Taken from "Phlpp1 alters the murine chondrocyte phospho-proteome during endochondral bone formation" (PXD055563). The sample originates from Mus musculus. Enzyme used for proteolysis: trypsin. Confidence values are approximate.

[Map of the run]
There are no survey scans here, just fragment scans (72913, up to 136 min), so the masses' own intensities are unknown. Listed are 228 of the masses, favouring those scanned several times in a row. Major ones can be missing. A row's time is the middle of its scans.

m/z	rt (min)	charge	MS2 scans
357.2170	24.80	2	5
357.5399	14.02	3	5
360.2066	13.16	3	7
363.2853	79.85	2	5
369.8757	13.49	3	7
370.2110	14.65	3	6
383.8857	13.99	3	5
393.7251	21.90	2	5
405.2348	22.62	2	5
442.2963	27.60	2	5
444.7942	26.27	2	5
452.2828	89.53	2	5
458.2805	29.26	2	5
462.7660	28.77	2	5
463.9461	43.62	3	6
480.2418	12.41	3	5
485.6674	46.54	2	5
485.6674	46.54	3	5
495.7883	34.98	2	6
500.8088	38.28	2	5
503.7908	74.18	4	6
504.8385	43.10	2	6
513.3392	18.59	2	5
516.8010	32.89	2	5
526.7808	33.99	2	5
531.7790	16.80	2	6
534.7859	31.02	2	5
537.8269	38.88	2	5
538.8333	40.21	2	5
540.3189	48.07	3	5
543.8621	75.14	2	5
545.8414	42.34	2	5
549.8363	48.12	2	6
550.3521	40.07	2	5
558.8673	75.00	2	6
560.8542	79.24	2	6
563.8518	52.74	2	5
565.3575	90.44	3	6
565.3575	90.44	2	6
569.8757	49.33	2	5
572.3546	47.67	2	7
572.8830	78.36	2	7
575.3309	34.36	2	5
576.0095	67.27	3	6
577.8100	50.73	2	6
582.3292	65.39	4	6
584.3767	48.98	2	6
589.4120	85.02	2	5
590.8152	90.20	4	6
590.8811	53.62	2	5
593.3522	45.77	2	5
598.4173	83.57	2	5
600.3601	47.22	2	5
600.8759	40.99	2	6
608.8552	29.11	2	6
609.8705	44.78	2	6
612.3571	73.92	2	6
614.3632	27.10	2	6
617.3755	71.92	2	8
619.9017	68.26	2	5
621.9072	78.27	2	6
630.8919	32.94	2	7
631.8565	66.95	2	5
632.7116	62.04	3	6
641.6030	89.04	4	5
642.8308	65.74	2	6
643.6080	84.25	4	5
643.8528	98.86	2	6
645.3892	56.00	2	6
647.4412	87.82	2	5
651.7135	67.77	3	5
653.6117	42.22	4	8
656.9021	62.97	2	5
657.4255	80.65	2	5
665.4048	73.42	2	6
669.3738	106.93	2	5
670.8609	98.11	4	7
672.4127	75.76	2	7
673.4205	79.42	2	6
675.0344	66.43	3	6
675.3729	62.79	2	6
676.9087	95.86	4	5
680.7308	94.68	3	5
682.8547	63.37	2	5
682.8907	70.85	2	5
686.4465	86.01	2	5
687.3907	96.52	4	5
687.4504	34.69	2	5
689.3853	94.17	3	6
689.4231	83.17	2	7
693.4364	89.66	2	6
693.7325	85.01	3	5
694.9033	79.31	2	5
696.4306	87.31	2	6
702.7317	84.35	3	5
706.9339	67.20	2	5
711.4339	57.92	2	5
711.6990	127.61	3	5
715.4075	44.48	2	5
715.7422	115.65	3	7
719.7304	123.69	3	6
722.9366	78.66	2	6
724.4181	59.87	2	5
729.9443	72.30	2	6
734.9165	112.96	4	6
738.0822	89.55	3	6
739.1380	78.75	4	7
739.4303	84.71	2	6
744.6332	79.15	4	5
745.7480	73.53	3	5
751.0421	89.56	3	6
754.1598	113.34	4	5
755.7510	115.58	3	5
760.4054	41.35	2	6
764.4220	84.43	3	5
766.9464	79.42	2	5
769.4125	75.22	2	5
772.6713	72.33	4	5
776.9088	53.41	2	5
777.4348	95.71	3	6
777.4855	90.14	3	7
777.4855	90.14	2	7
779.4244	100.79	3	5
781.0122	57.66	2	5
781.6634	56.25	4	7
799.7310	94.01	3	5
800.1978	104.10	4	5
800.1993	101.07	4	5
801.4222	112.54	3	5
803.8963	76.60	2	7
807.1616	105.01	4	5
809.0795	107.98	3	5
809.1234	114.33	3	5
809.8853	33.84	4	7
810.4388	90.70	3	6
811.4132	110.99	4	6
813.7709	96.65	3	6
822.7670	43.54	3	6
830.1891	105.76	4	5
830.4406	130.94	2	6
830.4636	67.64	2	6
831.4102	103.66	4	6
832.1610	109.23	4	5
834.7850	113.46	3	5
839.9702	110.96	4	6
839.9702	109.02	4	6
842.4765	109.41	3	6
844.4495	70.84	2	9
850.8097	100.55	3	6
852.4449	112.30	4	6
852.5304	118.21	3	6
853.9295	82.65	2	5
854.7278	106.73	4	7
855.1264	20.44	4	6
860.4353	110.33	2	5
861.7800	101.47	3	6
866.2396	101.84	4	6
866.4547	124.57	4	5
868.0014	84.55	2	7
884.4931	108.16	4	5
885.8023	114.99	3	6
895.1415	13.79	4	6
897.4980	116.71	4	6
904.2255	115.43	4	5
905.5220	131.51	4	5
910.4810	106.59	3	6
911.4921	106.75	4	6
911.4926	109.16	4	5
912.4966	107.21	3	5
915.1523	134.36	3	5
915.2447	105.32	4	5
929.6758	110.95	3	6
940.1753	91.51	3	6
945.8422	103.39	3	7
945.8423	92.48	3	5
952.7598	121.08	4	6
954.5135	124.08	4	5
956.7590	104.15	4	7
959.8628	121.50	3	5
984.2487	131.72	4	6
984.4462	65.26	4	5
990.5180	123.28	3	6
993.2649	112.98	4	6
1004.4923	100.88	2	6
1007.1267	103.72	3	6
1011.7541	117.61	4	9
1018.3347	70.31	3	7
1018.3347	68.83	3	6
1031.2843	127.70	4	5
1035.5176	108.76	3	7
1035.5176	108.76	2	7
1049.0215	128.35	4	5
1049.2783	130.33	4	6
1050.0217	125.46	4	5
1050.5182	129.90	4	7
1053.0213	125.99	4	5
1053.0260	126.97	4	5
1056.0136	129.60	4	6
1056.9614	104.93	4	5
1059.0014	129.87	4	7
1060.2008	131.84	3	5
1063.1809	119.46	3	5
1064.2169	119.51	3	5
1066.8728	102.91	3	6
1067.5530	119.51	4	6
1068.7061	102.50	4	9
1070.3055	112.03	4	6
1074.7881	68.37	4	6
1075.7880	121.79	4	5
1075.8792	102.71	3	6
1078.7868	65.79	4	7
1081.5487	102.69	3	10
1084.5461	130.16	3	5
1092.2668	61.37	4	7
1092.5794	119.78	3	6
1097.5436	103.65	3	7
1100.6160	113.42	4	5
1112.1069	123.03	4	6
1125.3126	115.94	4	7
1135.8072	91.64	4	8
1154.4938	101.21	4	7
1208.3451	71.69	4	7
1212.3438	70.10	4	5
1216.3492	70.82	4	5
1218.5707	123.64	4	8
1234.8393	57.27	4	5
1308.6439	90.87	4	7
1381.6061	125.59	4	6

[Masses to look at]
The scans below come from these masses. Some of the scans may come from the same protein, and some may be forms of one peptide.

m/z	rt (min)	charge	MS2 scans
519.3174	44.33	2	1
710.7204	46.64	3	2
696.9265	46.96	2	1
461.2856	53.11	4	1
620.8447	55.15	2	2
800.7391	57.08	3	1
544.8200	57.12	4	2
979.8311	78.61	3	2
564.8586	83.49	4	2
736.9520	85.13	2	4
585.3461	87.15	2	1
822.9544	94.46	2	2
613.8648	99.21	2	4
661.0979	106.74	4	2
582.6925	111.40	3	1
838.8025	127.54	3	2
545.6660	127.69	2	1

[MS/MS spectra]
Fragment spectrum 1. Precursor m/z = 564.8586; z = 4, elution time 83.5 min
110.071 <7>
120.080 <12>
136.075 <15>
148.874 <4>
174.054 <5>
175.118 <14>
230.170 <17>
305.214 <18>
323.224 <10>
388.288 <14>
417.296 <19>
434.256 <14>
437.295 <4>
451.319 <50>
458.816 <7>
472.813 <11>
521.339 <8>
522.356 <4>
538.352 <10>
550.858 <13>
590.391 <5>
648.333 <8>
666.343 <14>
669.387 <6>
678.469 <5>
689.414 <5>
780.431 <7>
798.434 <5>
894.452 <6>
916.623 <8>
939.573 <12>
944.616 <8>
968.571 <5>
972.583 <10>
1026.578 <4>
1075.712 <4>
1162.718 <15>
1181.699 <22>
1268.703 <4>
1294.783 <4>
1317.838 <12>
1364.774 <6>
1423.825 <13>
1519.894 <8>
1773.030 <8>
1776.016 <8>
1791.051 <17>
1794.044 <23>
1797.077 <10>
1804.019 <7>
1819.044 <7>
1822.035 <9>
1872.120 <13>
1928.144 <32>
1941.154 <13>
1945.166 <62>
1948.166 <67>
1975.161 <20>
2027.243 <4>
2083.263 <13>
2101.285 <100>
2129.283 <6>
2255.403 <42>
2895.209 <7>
Assignments: y1 at 175.118, cleaved tag at 305.214, y4²⁺ at 417.296, y5-H2O²⁺ at 472.813, y2-NH3 at 590.391, b3 at 939.573, y5-H2O at 944.616, y6 at 1075.712, b5 at 1181.699, b6 at 1294.783, y8 at 1317.838, b7 at 1423.825, y10 at 1519.894
Proposed sequence: (tmtpro)-K(tmtpro)SDLEIELLK(tmtpro)R
Chance of being right: 99%

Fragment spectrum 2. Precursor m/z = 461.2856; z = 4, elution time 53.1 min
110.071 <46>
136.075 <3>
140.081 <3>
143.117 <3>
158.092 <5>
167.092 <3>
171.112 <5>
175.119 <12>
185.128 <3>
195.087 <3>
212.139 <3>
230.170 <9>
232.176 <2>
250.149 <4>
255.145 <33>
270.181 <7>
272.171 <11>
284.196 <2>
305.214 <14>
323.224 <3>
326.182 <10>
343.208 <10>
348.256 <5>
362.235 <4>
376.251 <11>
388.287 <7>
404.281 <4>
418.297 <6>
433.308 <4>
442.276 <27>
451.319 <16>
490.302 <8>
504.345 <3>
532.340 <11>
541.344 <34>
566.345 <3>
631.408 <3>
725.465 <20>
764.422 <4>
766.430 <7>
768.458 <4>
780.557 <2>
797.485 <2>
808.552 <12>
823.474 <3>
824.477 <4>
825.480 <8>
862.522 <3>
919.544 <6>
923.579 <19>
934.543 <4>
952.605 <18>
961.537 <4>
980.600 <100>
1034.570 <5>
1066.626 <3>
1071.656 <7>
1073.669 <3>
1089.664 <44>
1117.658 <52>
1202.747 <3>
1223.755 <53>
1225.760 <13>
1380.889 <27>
Assignments: immonium H at 110.071, internal AV-CO at 143.117, y1-NH3 at 158.092, internal GH-CO at 167.092, internal AV at 171.112, y1 at 175.119, internal LA at 185.128, internal GH at 195.087, y2-NH3 at 255.145, internal AVV at 270.181, y2 at 272.171, internal LAV at 284.196, cleaved tag at 305.214, y3-NH3 at 326.182, y3 at 343.208, a1 at 348.256, b1 at 376.251, y4 at 442.276, y5 at 541.344, y7 at 725.465, a2 at 780.557, b2 at 808.552, y8 at 862.522, y9 at 919.544, b3 at 923.579, a4 at 952.605, b4 at 980.600, y10 at 1034.570, a5 at 1089.664, b5 at 1117.658
Proposed sequence: (tmtpro)-AK(tmtpro)N(deam)GHLAVVAPR
Chance of being right: 99%

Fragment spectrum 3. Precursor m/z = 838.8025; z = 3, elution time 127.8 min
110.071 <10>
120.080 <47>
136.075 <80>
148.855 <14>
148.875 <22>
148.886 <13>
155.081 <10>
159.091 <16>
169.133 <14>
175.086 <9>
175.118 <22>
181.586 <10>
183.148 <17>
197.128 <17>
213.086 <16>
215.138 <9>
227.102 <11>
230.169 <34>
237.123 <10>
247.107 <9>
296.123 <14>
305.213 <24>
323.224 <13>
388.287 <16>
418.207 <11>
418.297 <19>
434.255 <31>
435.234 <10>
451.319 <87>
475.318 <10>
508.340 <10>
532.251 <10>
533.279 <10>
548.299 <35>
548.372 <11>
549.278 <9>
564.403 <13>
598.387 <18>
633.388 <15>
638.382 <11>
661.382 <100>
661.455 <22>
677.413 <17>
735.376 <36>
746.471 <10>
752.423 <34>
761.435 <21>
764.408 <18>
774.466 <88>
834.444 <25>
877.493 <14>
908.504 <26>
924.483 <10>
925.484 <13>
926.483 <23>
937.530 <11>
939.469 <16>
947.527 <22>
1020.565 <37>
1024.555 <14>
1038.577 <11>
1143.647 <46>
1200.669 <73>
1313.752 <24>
Assignments: immonium Y at 136.075, internal GP at 155.081, internal PV-CO at 169.133, y1 at 175.118, internal PV at 197.128, cleaved tag at 305.213, y3-NH3 at 418.207, b1 at 434.255, y3 at 435.234, y4-NH3 at 532.251, b2 at 548.299, y4 at 549.278, a3 at 633.388, b3 at 661.382, y6 at 735.376, a4 at 746.471, b4 at 774.466, y7 at 834.444, b5 at 937.530, y8 at 947.527, b6-H2O at 1020.565, b6 at 1038.577, y10 at 1143.647, y11 at 1200.669, y12 at 1313.752
Proposed sequence: (tmtpro)-ENLIYTYIGPVLVSVNPYR
Chance of being right: 99%

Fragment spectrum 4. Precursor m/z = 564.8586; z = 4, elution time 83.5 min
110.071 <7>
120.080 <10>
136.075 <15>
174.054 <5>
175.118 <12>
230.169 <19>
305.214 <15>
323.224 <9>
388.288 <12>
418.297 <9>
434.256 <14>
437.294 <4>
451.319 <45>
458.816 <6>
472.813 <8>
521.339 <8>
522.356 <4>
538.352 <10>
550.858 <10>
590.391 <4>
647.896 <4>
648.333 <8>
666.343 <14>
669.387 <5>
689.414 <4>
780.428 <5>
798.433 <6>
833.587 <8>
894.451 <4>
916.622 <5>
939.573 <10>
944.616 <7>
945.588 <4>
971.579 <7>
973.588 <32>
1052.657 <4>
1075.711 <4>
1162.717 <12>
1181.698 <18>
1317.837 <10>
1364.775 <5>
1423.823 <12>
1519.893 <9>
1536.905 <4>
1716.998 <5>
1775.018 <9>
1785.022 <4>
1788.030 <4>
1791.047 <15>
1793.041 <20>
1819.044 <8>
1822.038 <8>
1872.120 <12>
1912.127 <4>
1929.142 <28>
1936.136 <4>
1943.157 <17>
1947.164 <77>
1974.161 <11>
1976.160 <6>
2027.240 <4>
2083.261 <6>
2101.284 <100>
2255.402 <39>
The same precursor as scan 1 and at about the same time. The peaks in common include that scan's b3, b5, b7, y1, y6, y8 and y10.
Assignments: y1 at 175.118, cleaved tag at 305.214, y5-H2O²⁺ at 472.813, y2-NH3 at 590.391, b6²⁺ at 647.896, y4 at 833.587, b3 at 939.573, y5-H2O at 944.616, b4 at 1052.657, y6 at 1075.711, b5 at 1181.698, y8 at 1317.837, b7 at 1423.823, y10 at 1519.893, b8 at 1536.905
Proposed sequence: (tmtpro)-K(tmtpro)SDLEIELLK(tmtpro)R
Chance of being right: 99%

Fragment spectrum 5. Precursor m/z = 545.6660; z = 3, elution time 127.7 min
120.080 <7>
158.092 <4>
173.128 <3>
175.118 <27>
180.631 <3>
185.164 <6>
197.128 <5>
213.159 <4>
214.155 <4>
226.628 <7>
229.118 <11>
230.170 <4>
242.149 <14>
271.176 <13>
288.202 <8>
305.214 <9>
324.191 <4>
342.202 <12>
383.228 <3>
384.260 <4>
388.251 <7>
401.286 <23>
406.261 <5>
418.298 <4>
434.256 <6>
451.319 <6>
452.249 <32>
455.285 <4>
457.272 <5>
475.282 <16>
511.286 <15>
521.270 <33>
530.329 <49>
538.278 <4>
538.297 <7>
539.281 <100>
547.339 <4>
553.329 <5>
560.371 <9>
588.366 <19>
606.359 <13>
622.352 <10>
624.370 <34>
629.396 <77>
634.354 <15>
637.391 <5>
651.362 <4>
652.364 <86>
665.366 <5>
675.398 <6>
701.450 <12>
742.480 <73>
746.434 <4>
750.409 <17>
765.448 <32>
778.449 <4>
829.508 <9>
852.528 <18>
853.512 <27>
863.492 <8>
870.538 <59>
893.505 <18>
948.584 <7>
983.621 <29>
Assignments: y1-NH3 at 158.092, y1 at 175.118, internal LV-CO at 185.164, internal LV at 213.159, internal LQ-CO at 214.155, internal VE at 229.118, internal LQ at 242.149, y2-NH3 at 271.176, y2 at 288.202, cleaved tag at 305.214, internal LVE-H2O at 324.191, internal LVE at 342.202, y3-NH3 at 384.260, y3 at 401.286, b1 at 452.249, internal LVEI at 455.285, b2-CH4SO at 475.282, a2 at 511.286, b2-H2O at 521.270, y4 at 530.329, b2 at 539.281, b3-CH4SO at 588.366, a3 at 624.370, y5 at 629.396, b3-H2O at 634.354, b3 at 652.364, b4-CH4SO at 701.450, y6 at 742.480, b4 at 765.448, b5-CH4SO at 829.508, y7-H2O at 852.528, y7-NH3 at 853.512, y7 at 870.538, b5 at 893.505, y8 at 983.621
Proposed sequence: (tmtpro)-M(ox)SLLQLVEILR
Chance of being right: 99%

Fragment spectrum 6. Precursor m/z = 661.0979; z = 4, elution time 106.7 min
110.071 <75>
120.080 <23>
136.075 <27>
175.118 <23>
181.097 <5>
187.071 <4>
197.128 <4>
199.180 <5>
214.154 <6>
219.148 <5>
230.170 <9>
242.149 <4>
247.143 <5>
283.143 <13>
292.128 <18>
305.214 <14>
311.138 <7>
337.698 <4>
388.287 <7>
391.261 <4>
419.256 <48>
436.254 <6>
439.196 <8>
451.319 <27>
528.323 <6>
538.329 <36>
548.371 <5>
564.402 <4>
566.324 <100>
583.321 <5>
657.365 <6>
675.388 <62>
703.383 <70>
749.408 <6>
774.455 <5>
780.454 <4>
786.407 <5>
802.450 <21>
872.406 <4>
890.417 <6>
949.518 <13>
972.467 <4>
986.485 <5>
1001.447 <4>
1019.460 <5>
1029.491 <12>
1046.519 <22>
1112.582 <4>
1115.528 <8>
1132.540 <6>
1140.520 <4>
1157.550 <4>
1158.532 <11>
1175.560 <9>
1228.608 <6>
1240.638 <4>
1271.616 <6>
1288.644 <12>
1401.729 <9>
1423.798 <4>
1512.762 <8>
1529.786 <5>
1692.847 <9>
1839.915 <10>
Assignments: immonium H at 110.071, immonium F at 120.080, immonium Y at 136.075, y1 at 175.118, internal EG at 187.071, internal QL-CO at 214.154, internal VF-CO at 219.148, internal QL at 242.149, internal VF at 247.143, internal FY-CO at 283.143, internal YQ at 292.128, cleaved tag at 305.214, internal FY at 311.138, y5²⁺ at 337.698, a1 at 391.261, b1 at 419.256, internal FYQ at 439.196, y4-NH3 at 528.323, a2 at 538.329, b2 at 566.324, y5-NH3 at 657.365, a3 at 675.388, b3 at 703.383, a4 at 774.455, y6-NH3 at 786.407, b4 at 802.450, b5 at 949.518, y8-NH3 at 972.467, y9-NH3 at 1029.491, y9 at 1046.519, b6 at 1112.582, y10-H2O at 1157.550, y10-NH3 at 1158.532, y10 at 1175.560, b7 at 1240.638, y11-NH3 at 1271.616, y11 at 1288.644, y12 at 1401.729, y13-NH3 at 1512.762, y13 at 1529.786, y14 at 1692.847, y15 at 1839.915
Proposed sequence: (tmtpro)-NFHVFYQLLEGGEEETLRR
Chance of being right: 99%

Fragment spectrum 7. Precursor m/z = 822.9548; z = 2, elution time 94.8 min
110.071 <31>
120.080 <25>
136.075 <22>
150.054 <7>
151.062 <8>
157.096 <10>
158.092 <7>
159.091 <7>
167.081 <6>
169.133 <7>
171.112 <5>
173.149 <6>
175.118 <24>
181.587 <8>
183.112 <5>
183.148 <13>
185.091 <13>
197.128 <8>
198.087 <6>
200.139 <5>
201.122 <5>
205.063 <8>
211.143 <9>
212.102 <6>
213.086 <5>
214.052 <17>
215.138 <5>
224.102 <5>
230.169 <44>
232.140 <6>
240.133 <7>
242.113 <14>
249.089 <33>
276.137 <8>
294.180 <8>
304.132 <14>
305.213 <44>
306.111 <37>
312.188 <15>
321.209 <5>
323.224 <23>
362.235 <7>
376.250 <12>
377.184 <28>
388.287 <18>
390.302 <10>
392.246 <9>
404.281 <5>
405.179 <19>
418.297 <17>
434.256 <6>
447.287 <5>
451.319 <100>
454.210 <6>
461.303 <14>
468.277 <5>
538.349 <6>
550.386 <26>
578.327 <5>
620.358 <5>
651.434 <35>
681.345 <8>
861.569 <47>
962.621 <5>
Assignments: immonium F at 120.080, b2-CH4SO at 185.091, b3-CH4SO at 242.113, b2 at 249.089, internal TPL-H2O at 294.180, internal M(ox)GV at 304.132, cleaved tag at 305.213, b3 at 306.111, internal TPL at 312.188, a4 at 377.184, b4 at 405.179, y1 at 451.319, y2 at 550.386, y3 at 651.434, y5 at 861.569, y6 at 962.621
Proposed sequence: TM(ox)GVMFTPLTVK(tmtpro)
Chance of being right: 99%

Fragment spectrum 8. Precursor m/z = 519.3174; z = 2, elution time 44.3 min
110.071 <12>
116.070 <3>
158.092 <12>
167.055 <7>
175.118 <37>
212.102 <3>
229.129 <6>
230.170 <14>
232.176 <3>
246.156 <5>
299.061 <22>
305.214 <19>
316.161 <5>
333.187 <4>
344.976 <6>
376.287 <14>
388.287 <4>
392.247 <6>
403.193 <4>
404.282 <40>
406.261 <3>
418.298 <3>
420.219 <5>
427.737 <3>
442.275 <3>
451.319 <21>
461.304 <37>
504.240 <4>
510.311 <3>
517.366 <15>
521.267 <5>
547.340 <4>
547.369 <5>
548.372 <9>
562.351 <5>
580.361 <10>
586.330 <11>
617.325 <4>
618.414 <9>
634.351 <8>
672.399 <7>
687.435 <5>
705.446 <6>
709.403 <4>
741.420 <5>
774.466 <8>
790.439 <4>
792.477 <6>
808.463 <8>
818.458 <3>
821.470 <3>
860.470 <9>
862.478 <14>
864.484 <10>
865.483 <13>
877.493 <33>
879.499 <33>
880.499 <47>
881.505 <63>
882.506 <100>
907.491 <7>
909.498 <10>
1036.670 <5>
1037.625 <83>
Assignments: y1-NH3 at 158.092, y1 at 175.118, y2-NH3 at 229.129, y2 at 246.156, cleaved tag at 305.214, y3-NH3 at 316.161, y3 at 333.187, y4-NH3 at 403.193, b1 at 406.261, y4 at 420.219, precursor-H2O²⁺ at 510.311, b3 at 618.414, b4-H2O at 687.435, b4 at 705.446, b5-H2O at 774.466, b5 at 792.477, precursor at 1037.625
Proposed sequence: (tmtpro)-TVLSSAR
Chance of being right: 90%

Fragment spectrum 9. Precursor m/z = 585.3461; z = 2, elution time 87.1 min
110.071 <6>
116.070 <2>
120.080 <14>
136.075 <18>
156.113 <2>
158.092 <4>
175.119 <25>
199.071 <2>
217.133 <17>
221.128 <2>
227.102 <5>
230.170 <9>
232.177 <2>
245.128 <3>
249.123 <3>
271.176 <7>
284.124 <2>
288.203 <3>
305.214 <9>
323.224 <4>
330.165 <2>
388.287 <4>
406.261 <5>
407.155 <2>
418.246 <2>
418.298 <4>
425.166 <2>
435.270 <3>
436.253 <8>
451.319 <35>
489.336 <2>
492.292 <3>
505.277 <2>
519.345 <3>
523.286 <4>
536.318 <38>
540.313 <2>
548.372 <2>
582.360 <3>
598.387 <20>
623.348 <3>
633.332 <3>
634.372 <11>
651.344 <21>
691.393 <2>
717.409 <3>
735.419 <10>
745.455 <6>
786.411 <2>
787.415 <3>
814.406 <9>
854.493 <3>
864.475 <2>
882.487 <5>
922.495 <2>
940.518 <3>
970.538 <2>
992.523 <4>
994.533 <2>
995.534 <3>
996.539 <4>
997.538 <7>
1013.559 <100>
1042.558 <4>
Assignments: immonium F at 120.080, y1-NH3 at 158.092, y1 at 175.119, y2-NH3 at 271.176, y2 at 288.203, cleaved tag at 305.214, internal LDT at 330.165, b1 at 406.261, y3-NH3 at 418.246, y3 at 435.270, b2 at 519.345, y4 at 536.318, y5-H2O at 633.332, b3 at 634.372, y5 at 651.344, b4-H2O at 717.409, b4 at 735.419, a5 at 854.493, b5-H2O at 864.475, b5 at 882.487
Proposed sequence: (tmtpro)-TLDTFLR
Chance of being right: 99%

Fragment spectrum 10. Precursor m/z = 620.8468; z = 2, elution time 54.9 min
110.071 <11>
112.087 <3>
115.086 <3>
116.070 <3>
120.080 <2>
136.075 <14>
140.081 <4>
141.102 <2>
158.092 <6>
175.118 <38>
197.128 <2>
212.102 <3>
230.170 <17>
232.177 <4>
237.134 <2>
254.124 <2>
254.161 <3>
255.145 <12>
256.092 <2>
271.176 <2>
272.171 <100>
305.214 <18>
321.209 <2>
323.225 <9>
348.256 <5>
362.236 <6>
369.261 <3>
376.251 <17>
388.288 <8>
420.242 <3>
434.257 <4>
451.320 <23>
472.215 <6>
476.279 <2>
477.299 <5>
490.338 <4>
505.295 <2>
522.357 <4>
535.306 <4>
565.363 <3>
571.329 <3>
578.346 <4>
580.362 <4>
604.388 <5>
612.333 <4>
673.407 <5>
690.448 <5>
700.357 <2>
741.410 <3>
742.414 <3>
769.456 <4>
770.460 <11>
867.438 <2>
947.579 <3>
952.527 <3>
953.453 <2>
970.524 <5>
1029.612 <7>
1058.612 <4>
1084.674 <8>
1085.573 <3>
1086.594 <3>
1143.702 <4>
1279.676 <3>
Assignments: immonium R-NH3 at 112.087, immonium Y at 136.075, y1-NH3 at 158.092, y1 at 175.118, y2-H2O at 254.161, y2-NH3 at 255.145, y2 at 272.171, cleaved tag at 305.214, a1 at 348.256, b1 at 376.251, b2 at 477.299, b3 at 578.346, precursor-NH3²⁺ at 612.333, b4 at 741.410
Proposed sequence: (tmtpro)-ATTYIDPR
Chance of being right: 98%

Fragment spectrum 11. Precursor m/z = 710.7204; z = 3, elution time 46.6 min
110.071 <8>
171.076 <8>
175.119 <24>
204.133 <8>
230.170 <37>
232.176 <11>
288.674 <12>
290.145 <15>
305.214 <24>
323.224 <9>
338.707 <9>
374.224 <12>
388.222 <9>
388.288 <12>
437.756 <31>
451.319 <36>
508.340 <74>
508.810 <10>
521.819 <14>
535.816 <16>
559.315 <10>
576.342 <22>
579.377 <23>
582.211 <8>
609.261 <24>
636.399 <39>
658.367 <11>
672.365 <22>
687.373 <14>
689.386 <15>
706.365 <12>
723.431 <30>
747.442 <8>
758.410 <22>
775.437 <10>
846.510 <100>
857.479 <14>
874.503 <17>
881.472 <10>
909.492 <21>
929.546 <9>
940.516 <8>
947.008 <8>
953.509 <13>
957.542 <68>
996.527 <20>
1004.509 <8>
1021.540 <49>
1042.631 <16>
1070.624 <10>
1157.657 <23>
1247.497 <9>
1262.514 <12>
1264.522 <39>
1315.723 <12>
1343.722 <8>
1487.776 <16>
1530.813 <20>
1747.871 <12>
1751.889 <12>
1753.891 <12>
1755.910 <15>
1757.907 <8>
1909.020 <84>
Assignments: b2²⁺ at 288.674, cleaved tag at 305.214, b4²⁺ at 388.222, b5²⁺ at 437.756, y1 at 451.319, y2 at 508.340, b2-NH3 at 559.315, b2 at 576.342, y3 at 579.377, y4 at 636.399, b3-NH3 at 687.373, precursor-CH4SO³⁺ at 689.386, y5 at 723.431, a4 at 747.442, b4-NH3 at 758.410, b4 at 775.437, a5 at 846.510, b5-NH3 at 857.479, b5 at 874.503, y7 at 909.492, b6-CH4SO at 957.542, y8 at 996.527, b6-NH3 at 1004.509, b6 at 1021.540, b7-CH4SO at 1070.624, b8-CH4SO at 1157.657, b10-CH4SO at 1343.722, b12-CH4SO at 1487.776
Proposed sequence: (tmtpro)-RDQAVM(ox)ISGESGAGK(tmtpro)
Chance of being right: 99%

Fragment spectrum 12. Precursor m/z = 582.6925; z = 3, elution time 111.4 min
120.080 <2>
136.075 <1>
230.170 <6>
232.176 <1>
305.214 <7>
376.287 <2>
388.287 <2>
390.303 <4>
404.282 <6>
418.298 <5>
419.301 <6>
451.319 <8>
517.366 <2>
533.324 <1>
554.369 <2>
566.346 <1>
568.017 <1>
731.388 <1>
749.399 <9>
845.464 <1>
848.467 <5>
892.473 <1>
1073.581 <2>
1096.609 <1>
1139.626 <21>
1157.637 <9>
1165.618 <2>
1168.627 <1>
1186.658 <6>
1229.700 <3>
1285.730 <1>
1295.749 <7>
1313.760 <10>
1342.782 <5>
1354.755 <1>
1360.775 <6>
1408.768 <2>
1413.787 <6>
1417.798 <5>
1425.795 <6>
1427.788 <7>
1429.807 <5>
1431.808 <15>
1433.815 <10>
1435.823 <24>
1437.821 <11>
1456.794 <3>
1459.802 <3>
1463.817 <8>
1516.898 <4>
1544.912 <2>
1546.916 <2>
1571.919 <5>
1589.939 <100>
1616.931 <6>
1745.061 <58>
Assignments: no ion series assigned
Proposed sequence: not identified

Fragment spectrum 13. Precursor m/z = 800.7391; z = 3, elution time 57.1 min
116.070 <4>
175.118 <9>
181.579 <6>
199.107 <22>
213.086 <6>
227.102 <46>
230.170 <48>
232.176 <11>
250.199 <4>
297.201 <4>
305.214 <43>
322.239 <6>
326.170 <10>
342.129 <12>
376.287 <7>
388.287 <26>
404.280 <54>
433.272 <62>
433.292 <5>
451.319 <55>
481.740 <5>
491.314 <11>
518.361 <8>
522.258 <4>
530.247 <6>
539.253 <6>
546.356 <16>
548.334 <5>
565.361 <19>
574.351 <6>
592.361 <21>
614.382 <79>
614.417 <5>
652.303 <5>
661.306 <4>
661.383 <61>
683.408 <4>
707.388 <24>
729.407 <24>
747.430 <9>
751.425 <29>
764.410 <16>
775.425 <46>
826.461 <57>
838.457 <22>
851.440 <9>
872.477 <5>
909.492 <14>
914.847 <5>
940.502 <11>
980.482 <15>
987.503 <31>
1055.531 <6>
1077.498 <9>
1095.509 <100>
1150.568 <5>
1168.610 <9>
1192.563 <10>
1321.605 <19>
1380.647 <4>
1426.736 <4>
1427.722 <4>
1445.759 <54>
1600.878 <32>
Assignments: cleaved tag at 305.214, internal PEV at 326.170, internal EDP at 342.129, a1 at 376.287, b1 at 404.280, y1 at 451.319, b2 at 491.314, y2-NH3 at 548.334, y2 at 565.361, b3-H2O at 574.351, b3 at 592.361, b4 at 707.388, y4 at 751.425, b5 at 764.410, y5 at 838.457, b6 at 851.440, y6 at 909.492, b7 at 980.482, b8-H2O at 1077.498, b8 at 1095.509, b9 at 1192.563, b10 at 1321.605
Proposed sequence: (tmtpro)-VSTN(deam)GSEDPEVAASGENK(tmtpro)
Chance of being right: 99%

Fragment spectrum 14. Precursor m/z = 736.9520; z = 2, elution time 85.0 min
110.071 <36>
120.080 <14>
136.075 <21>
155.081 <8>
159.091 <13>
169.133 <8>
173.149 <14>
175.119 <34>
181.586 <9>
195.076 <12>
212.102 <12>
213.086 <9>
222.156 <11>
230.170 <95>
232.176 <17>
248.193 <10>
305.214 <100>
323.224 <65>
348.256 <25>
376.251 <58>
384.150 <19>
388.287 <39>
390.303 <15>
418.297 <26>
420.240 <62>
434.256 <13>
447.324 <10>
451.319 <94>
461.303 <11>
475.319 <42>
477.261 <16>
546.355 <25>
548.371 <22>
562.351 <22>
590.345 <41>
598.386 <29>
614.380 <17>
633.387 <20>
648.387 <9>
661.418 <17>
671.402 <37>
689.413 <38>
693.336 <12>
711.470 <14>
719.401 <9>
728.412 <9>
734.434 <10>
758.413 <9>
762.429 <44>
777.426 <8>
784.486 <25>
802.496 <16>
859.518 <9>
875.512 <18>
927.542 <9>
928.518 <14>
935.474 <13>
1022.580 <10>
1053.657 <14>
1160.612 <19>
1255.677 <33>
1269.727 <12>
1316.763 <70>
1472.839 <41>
Assignments: immonium F at 120.080, cleaved tag at 305.214, a1 at 348.256, b1 at 376.251, a2 at 447.324, y1 at 451.319, b2 at 475.319, b3 at 546.355, y2 at 598.386, b4 at 633.387, y3 at 711.470, a5 at 734.434, b5 at 762.429, b6 at 875.512, y5 at 927.542, b7 at 1022.580
Proposed sequence: (tmtpro)-AVASEIFK(tmtpro)
Chance of being right: 99%

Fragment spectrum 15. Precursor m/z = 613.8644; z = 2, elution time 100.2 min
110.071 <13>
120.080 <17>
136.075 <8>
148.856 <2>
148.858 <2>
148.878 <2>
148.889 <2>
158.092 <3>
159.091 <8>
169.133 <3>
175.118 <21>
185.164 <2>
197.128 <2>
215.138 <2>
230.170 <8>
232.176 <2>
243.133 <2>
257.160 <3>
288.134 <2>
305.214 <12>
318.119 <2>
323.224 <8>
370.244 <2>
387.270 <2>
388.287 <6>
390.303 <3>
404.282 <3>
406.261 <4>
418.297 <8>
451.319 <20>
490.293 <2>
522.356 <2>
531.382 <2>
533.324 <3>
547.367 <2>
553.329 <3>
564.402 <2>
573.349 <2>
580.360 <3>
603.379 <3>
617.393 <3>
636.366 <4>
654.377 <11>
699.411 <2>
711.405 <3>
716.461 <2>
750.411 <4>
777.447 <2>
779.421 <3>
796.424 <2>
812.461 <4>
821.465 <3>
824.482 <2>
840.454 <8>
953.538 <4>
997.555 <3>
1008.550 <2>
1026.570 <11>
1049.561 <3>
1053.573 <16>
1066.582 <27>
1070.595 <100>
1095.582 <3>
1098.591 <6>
Assignments: immonium F at 120.080, y1-NH3 at 158.092, immonium W at 159.091, y1 at 175.118, y2-NH3 at 257.160, cleaved tag at 305.214, y3-NH3 at 370.244, y3 at 387.270, b1 at 406.261, b2 at 553.329, y4 at 573.349, b3-H2O at 636.366, b3 at 654.377, a4 at 812.461, y6 at 821.465, b4 at 840.454, b5 at 953.538
Proposed sequence: (tmtpro)-TFTWLVR
Chance of being right: 99%

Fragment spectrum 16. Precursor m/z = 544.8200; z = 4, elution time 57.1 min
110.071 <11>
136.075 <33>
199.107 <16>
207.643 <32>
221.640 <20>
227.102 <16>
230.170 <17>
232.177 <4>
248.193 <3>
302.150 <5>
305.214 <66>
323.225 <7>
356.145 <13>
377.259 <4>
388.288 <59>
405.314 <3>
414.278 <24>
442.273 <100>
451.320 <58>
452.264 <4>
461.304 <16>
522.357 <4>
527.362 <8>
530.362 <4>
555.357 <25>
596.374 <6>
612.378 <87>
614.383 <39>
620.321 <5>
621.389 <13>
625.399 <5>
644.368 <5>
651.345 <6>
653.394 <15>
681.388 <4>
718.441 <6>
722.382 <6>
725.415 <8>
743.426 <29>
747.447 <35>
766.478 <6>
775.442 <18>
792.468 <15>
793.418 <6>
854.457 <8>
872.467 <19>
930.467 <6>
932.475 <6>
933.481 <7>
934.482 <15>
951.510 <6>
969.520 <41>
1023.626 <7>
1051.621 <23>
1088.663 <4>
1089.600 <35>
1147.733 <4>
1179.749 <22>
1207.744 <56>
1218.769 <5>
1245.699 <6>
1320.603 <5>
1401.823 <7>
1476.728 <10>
Assignments: immonium H at 110.071, immonium Y at 136.075, internal PE-CO at 199.107, b1²⁺ at 221.640, internal PE at 227.102, cleaved tag at 305.214, internal PEE at 356.145, a1 at 414.278, b1 at 442.273, y1 at 451.320, a2 at 527.362, internal K(tmtpro)P at 530.362, b2 at 555.357, y2-H2O at 596.374, b3 at 612.378, y2 at 614.383, internal GYK(tmtpro) at 653.394, y3-H2O at 725.415, y3 at 743.426, a4 at 747.447, internal LGYK(tmtpro) at 766.478, b4 at 775.442, y4-H2O at 854.457, y4 at 872.467, y5-H2O at 951.510, y5 at 969.520, a5 at 1179.749, b5 at 1207.744, y6 at 1401.823
Proposed sequence: (tmtpro)-HLGYK(tmtpro)PEEYK(tmtpro)
Chance of being right: 99%

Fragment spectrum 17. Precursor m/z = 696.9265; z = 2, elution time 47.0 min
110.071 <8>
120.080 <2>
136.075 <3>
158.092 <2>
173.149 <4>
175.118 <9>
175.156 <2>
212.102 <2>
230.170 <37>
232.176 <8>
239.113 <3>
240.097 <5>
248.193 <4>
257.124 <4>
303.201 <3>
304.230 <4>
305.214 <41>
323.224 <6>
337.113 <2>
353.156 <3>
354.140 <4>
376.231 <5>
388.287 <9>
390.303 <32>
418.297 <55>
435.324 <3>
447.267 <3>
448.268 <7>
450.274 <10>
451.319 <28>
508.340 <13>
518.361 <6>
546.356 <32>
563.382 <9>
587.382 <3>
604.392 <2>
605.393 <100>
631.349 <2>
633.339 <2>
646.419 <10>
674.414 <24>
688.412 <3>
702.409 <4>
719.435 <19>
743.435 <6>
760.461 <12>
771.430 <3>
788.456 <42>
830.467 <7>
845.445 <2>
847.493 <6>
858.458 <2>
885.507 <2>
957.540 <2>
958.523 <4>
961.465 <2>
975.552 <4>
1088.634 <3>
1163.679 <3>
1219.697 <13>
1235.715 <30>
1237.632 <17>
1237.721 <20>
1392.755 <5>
Assignments: internal NP at 212.102, internal QQ at 257.124, cleaved tag at 305.214, a1 at 390.303, b1 at 418.297, y1 at 451.319, y2 at 508.340, a2 at 518.361, b2 at 546.356, y3-H2O at 587.382, y3 at 605.393, a3 at 646.419, b3 at 674.414, precursor-NH3²⁺ at 688.412, y4-NH3 at 702.409, y4 at 719.435, a4 at 760.461, b4-NH3 at 771.430, b4 at 788.456, y5-NH3 at 830.467, y5 at 847.493, b5 at 885.507, y6-NH3 at 958.523, y6 at 975.552
Proposed sequence: (tmtpro)-LQQNPGK(tmtpro)
Chance of being right: 99%

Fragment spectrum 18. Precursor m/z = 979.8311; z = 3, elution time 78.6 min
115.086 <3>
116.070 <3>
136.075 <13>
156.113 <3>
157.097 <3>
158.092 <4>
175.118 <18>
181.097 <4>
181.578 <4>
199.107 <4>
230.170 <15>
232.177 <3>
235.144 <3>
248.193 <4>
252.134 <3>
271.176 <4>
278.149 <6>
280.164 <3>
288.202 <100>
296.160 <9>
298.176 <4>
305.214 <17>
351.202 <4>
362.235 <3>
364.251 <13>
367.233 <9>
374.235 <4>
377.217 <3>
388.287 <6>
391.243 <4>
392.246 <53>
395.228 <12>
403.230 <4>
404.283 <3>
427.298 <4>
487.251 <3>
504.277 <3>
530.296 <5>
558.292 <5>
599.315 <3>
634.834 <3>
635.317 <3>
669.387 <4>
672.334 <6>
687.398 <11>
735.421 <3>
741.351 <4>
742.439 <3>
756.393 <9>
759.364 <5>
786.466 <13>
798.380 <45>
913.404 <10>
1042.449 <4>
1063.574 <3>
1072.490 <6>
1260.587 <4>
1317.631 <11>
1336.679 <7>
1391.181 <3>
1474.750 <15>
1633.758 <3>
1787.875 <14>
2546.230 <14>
Assignments: immonium Y at 136.075, y1-NH3 at 158.092, y1 at 175.118, internal PT-H2O at 181.097, internal PT at 199.107, y2-NH3 at 271.176, internal PPT-H2O at 278.149, internal PTV-H2O at 280.164, y2 at 288.202, internal PPT at 296.160, internal PTV at 298.176, cleaved tag at 305.214, a1 at 364.251, b1 at 392.246, internal PPTV at 395.228, y3 at 403.230, y4-NH3 at 487.251, y4 at 504.277, internal PPTVY at 558.292, y5 at 635.317, b4-H2O at 669.387, internal PPTVYN at 672.334, b4 at 687.398, b5 at 786.466, y6 at 798.380, y7 at 913.404, y8 at 1042.449, b7 at 1063.574, y9 at 1474.750, y12 at 1787.875, y19 at 2546.230
Proposed sequence: (tmtpro)-SPPTVYNSPTDK(tmtpro)EDYMTDLR
Chance of being right: 99%

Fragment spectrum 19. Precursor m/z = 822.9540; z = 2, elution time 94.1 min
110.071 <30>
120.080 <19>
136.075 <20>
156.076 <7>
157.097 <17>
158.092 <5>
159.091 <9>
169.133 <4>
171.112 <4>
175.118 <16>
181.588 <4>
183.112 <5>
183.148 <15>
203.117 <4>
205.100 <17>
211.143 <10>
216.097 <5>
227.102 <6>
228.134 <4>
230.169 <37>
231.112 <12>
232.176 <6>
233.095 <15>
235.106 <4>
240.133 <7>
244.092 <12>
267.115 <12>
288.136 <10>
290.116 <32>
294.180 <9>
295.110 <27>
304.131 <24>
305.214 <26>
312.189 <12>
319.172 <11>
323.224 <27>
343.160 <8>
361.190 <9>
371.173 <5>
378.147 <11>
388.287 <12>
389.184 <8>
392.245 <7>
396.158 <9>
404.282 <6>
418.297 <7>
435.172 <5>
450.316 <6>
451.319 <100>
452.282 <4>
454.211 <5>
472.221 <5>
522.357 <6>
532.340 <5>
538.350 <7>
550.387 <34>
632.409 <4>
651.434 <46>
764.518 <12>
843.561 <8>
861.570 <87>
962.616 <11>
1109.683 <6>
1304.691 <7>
Same precursor as scan 7. A modification may sit on another residue here, which would move the fragments between the two sites. Shared peaks include scan 7's y1, y2, y3, y5 and y6.
Assignments: immonium F at 120.080, internal GV at 157.097, internal PL-CO at 183.148, a2 at 205.100, internal PL at 211.143, b2 at 233.095, internal M(ox)F-CO at 267.115, internal MGV at 288.136, b3 at 290.116, internal TPL-H2O at 294.180, internal M(ox)F at 295.110, internal GVM(ox) at 304.131, cleaved tag at 305.214, internal TPL at 312.189, a4 at 361.190, b4-H2O at 371.173, internal M(ox)FT-H2O at 378.147, b4 at 389.184, internal M(ox)FT at 396.158, internal MGVM(ox) at 435.172, y1 at 451.319, b5-CH4SO at 472.221, y2 at 550.387, y3 at 651.434, y4 at 764.518, y5-H2O at 843.561, y5 at 861.570, y6 at 962.616, y7 at 1109.683
Proposed sequence: TMGVM(ox)FTPLTVK(tmtpro)
Chance of being right: 99%

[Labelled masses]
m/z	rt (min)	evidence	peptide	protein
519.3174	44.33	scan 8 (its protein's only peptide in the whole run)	(tmtpro)-TVLSSAR	Ralgapa1 (rests on one peptide)
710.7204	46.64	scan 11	(tmtpro)-RDQAVM(ox)ISGESGAGK(tmtpro)	Myo1c
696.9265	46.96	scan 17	(tmtpro)-LQQNPGK(tmtpro)	Tbc1d10a
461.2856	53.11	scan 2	(tmtpro)-AK(tmtpro)N(deam)GHLAVVAPR	Myo1c
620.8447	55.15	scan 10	(tmtpro)-ATTYIDPR	Itch
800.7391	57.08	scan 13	(tmtpro)-VSTN(deam)GSEDPEVAASGENK(tmtpro)	Itch
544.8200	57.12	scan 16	(tmtpro)-HLGYK(tmtpro)PEEYK(tmtpro)	Myo1c
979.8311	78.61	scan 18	(tmtpro)-SPPTVYNSPTDK(tmtpro)EDYMTDLR	Tmem209
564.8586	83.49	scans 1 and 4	(tmtpro)-K(tmtpro)SDLEIELLK(tmtpro)R	Fam107b
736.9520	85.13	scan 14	(tmtpro)-AVASEIFK(tmtpro)	Myo1c
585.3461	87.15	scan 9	(tmtpro)-TLDTFLR	Tmem209
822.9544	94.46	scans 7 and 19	TMGVM(ox)FTPLTVK(tmtpro)	Eif3f
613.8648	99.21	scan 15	(tmtpro)-TFTWLVR	Myo1c
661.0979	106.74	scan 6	(tmtpro)-NFHVFYQLLEGGEEETLRR	Myo1c
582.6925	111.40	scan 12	no label	-
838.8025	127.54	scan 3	(tmtpro)-ENLIYTYIGPVLVSVNPYR	Myo1c
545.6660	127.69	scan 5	(tmtpro)-M(ox)SLLQLVEILR	Myo1c

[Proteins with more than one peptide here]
- Scans 2, 3, 5, 6, 11, 14, 15 and 16: 8 peptides of Unconventional myosin-Ic (Myo1c, Q9WTI7). These scans cover residues 73-91, 132-146, 236-254, 389-395, 606-616, 700-709, 875-882 and 1048-1059 of its 1063 residues.
- Scans 9 and 18: 2 peptides of Transmembrane protein 209 (Tmem209, Q8BRG8). These scans cover residues 221-247 of its 561 residues.
- Scans 10 and 13: 2 peptides of E3 ubiquitin-protein ligase Itchy (Itch, Q8C863). These scans cover residues 175-192 and 464-471 of its 864 residues.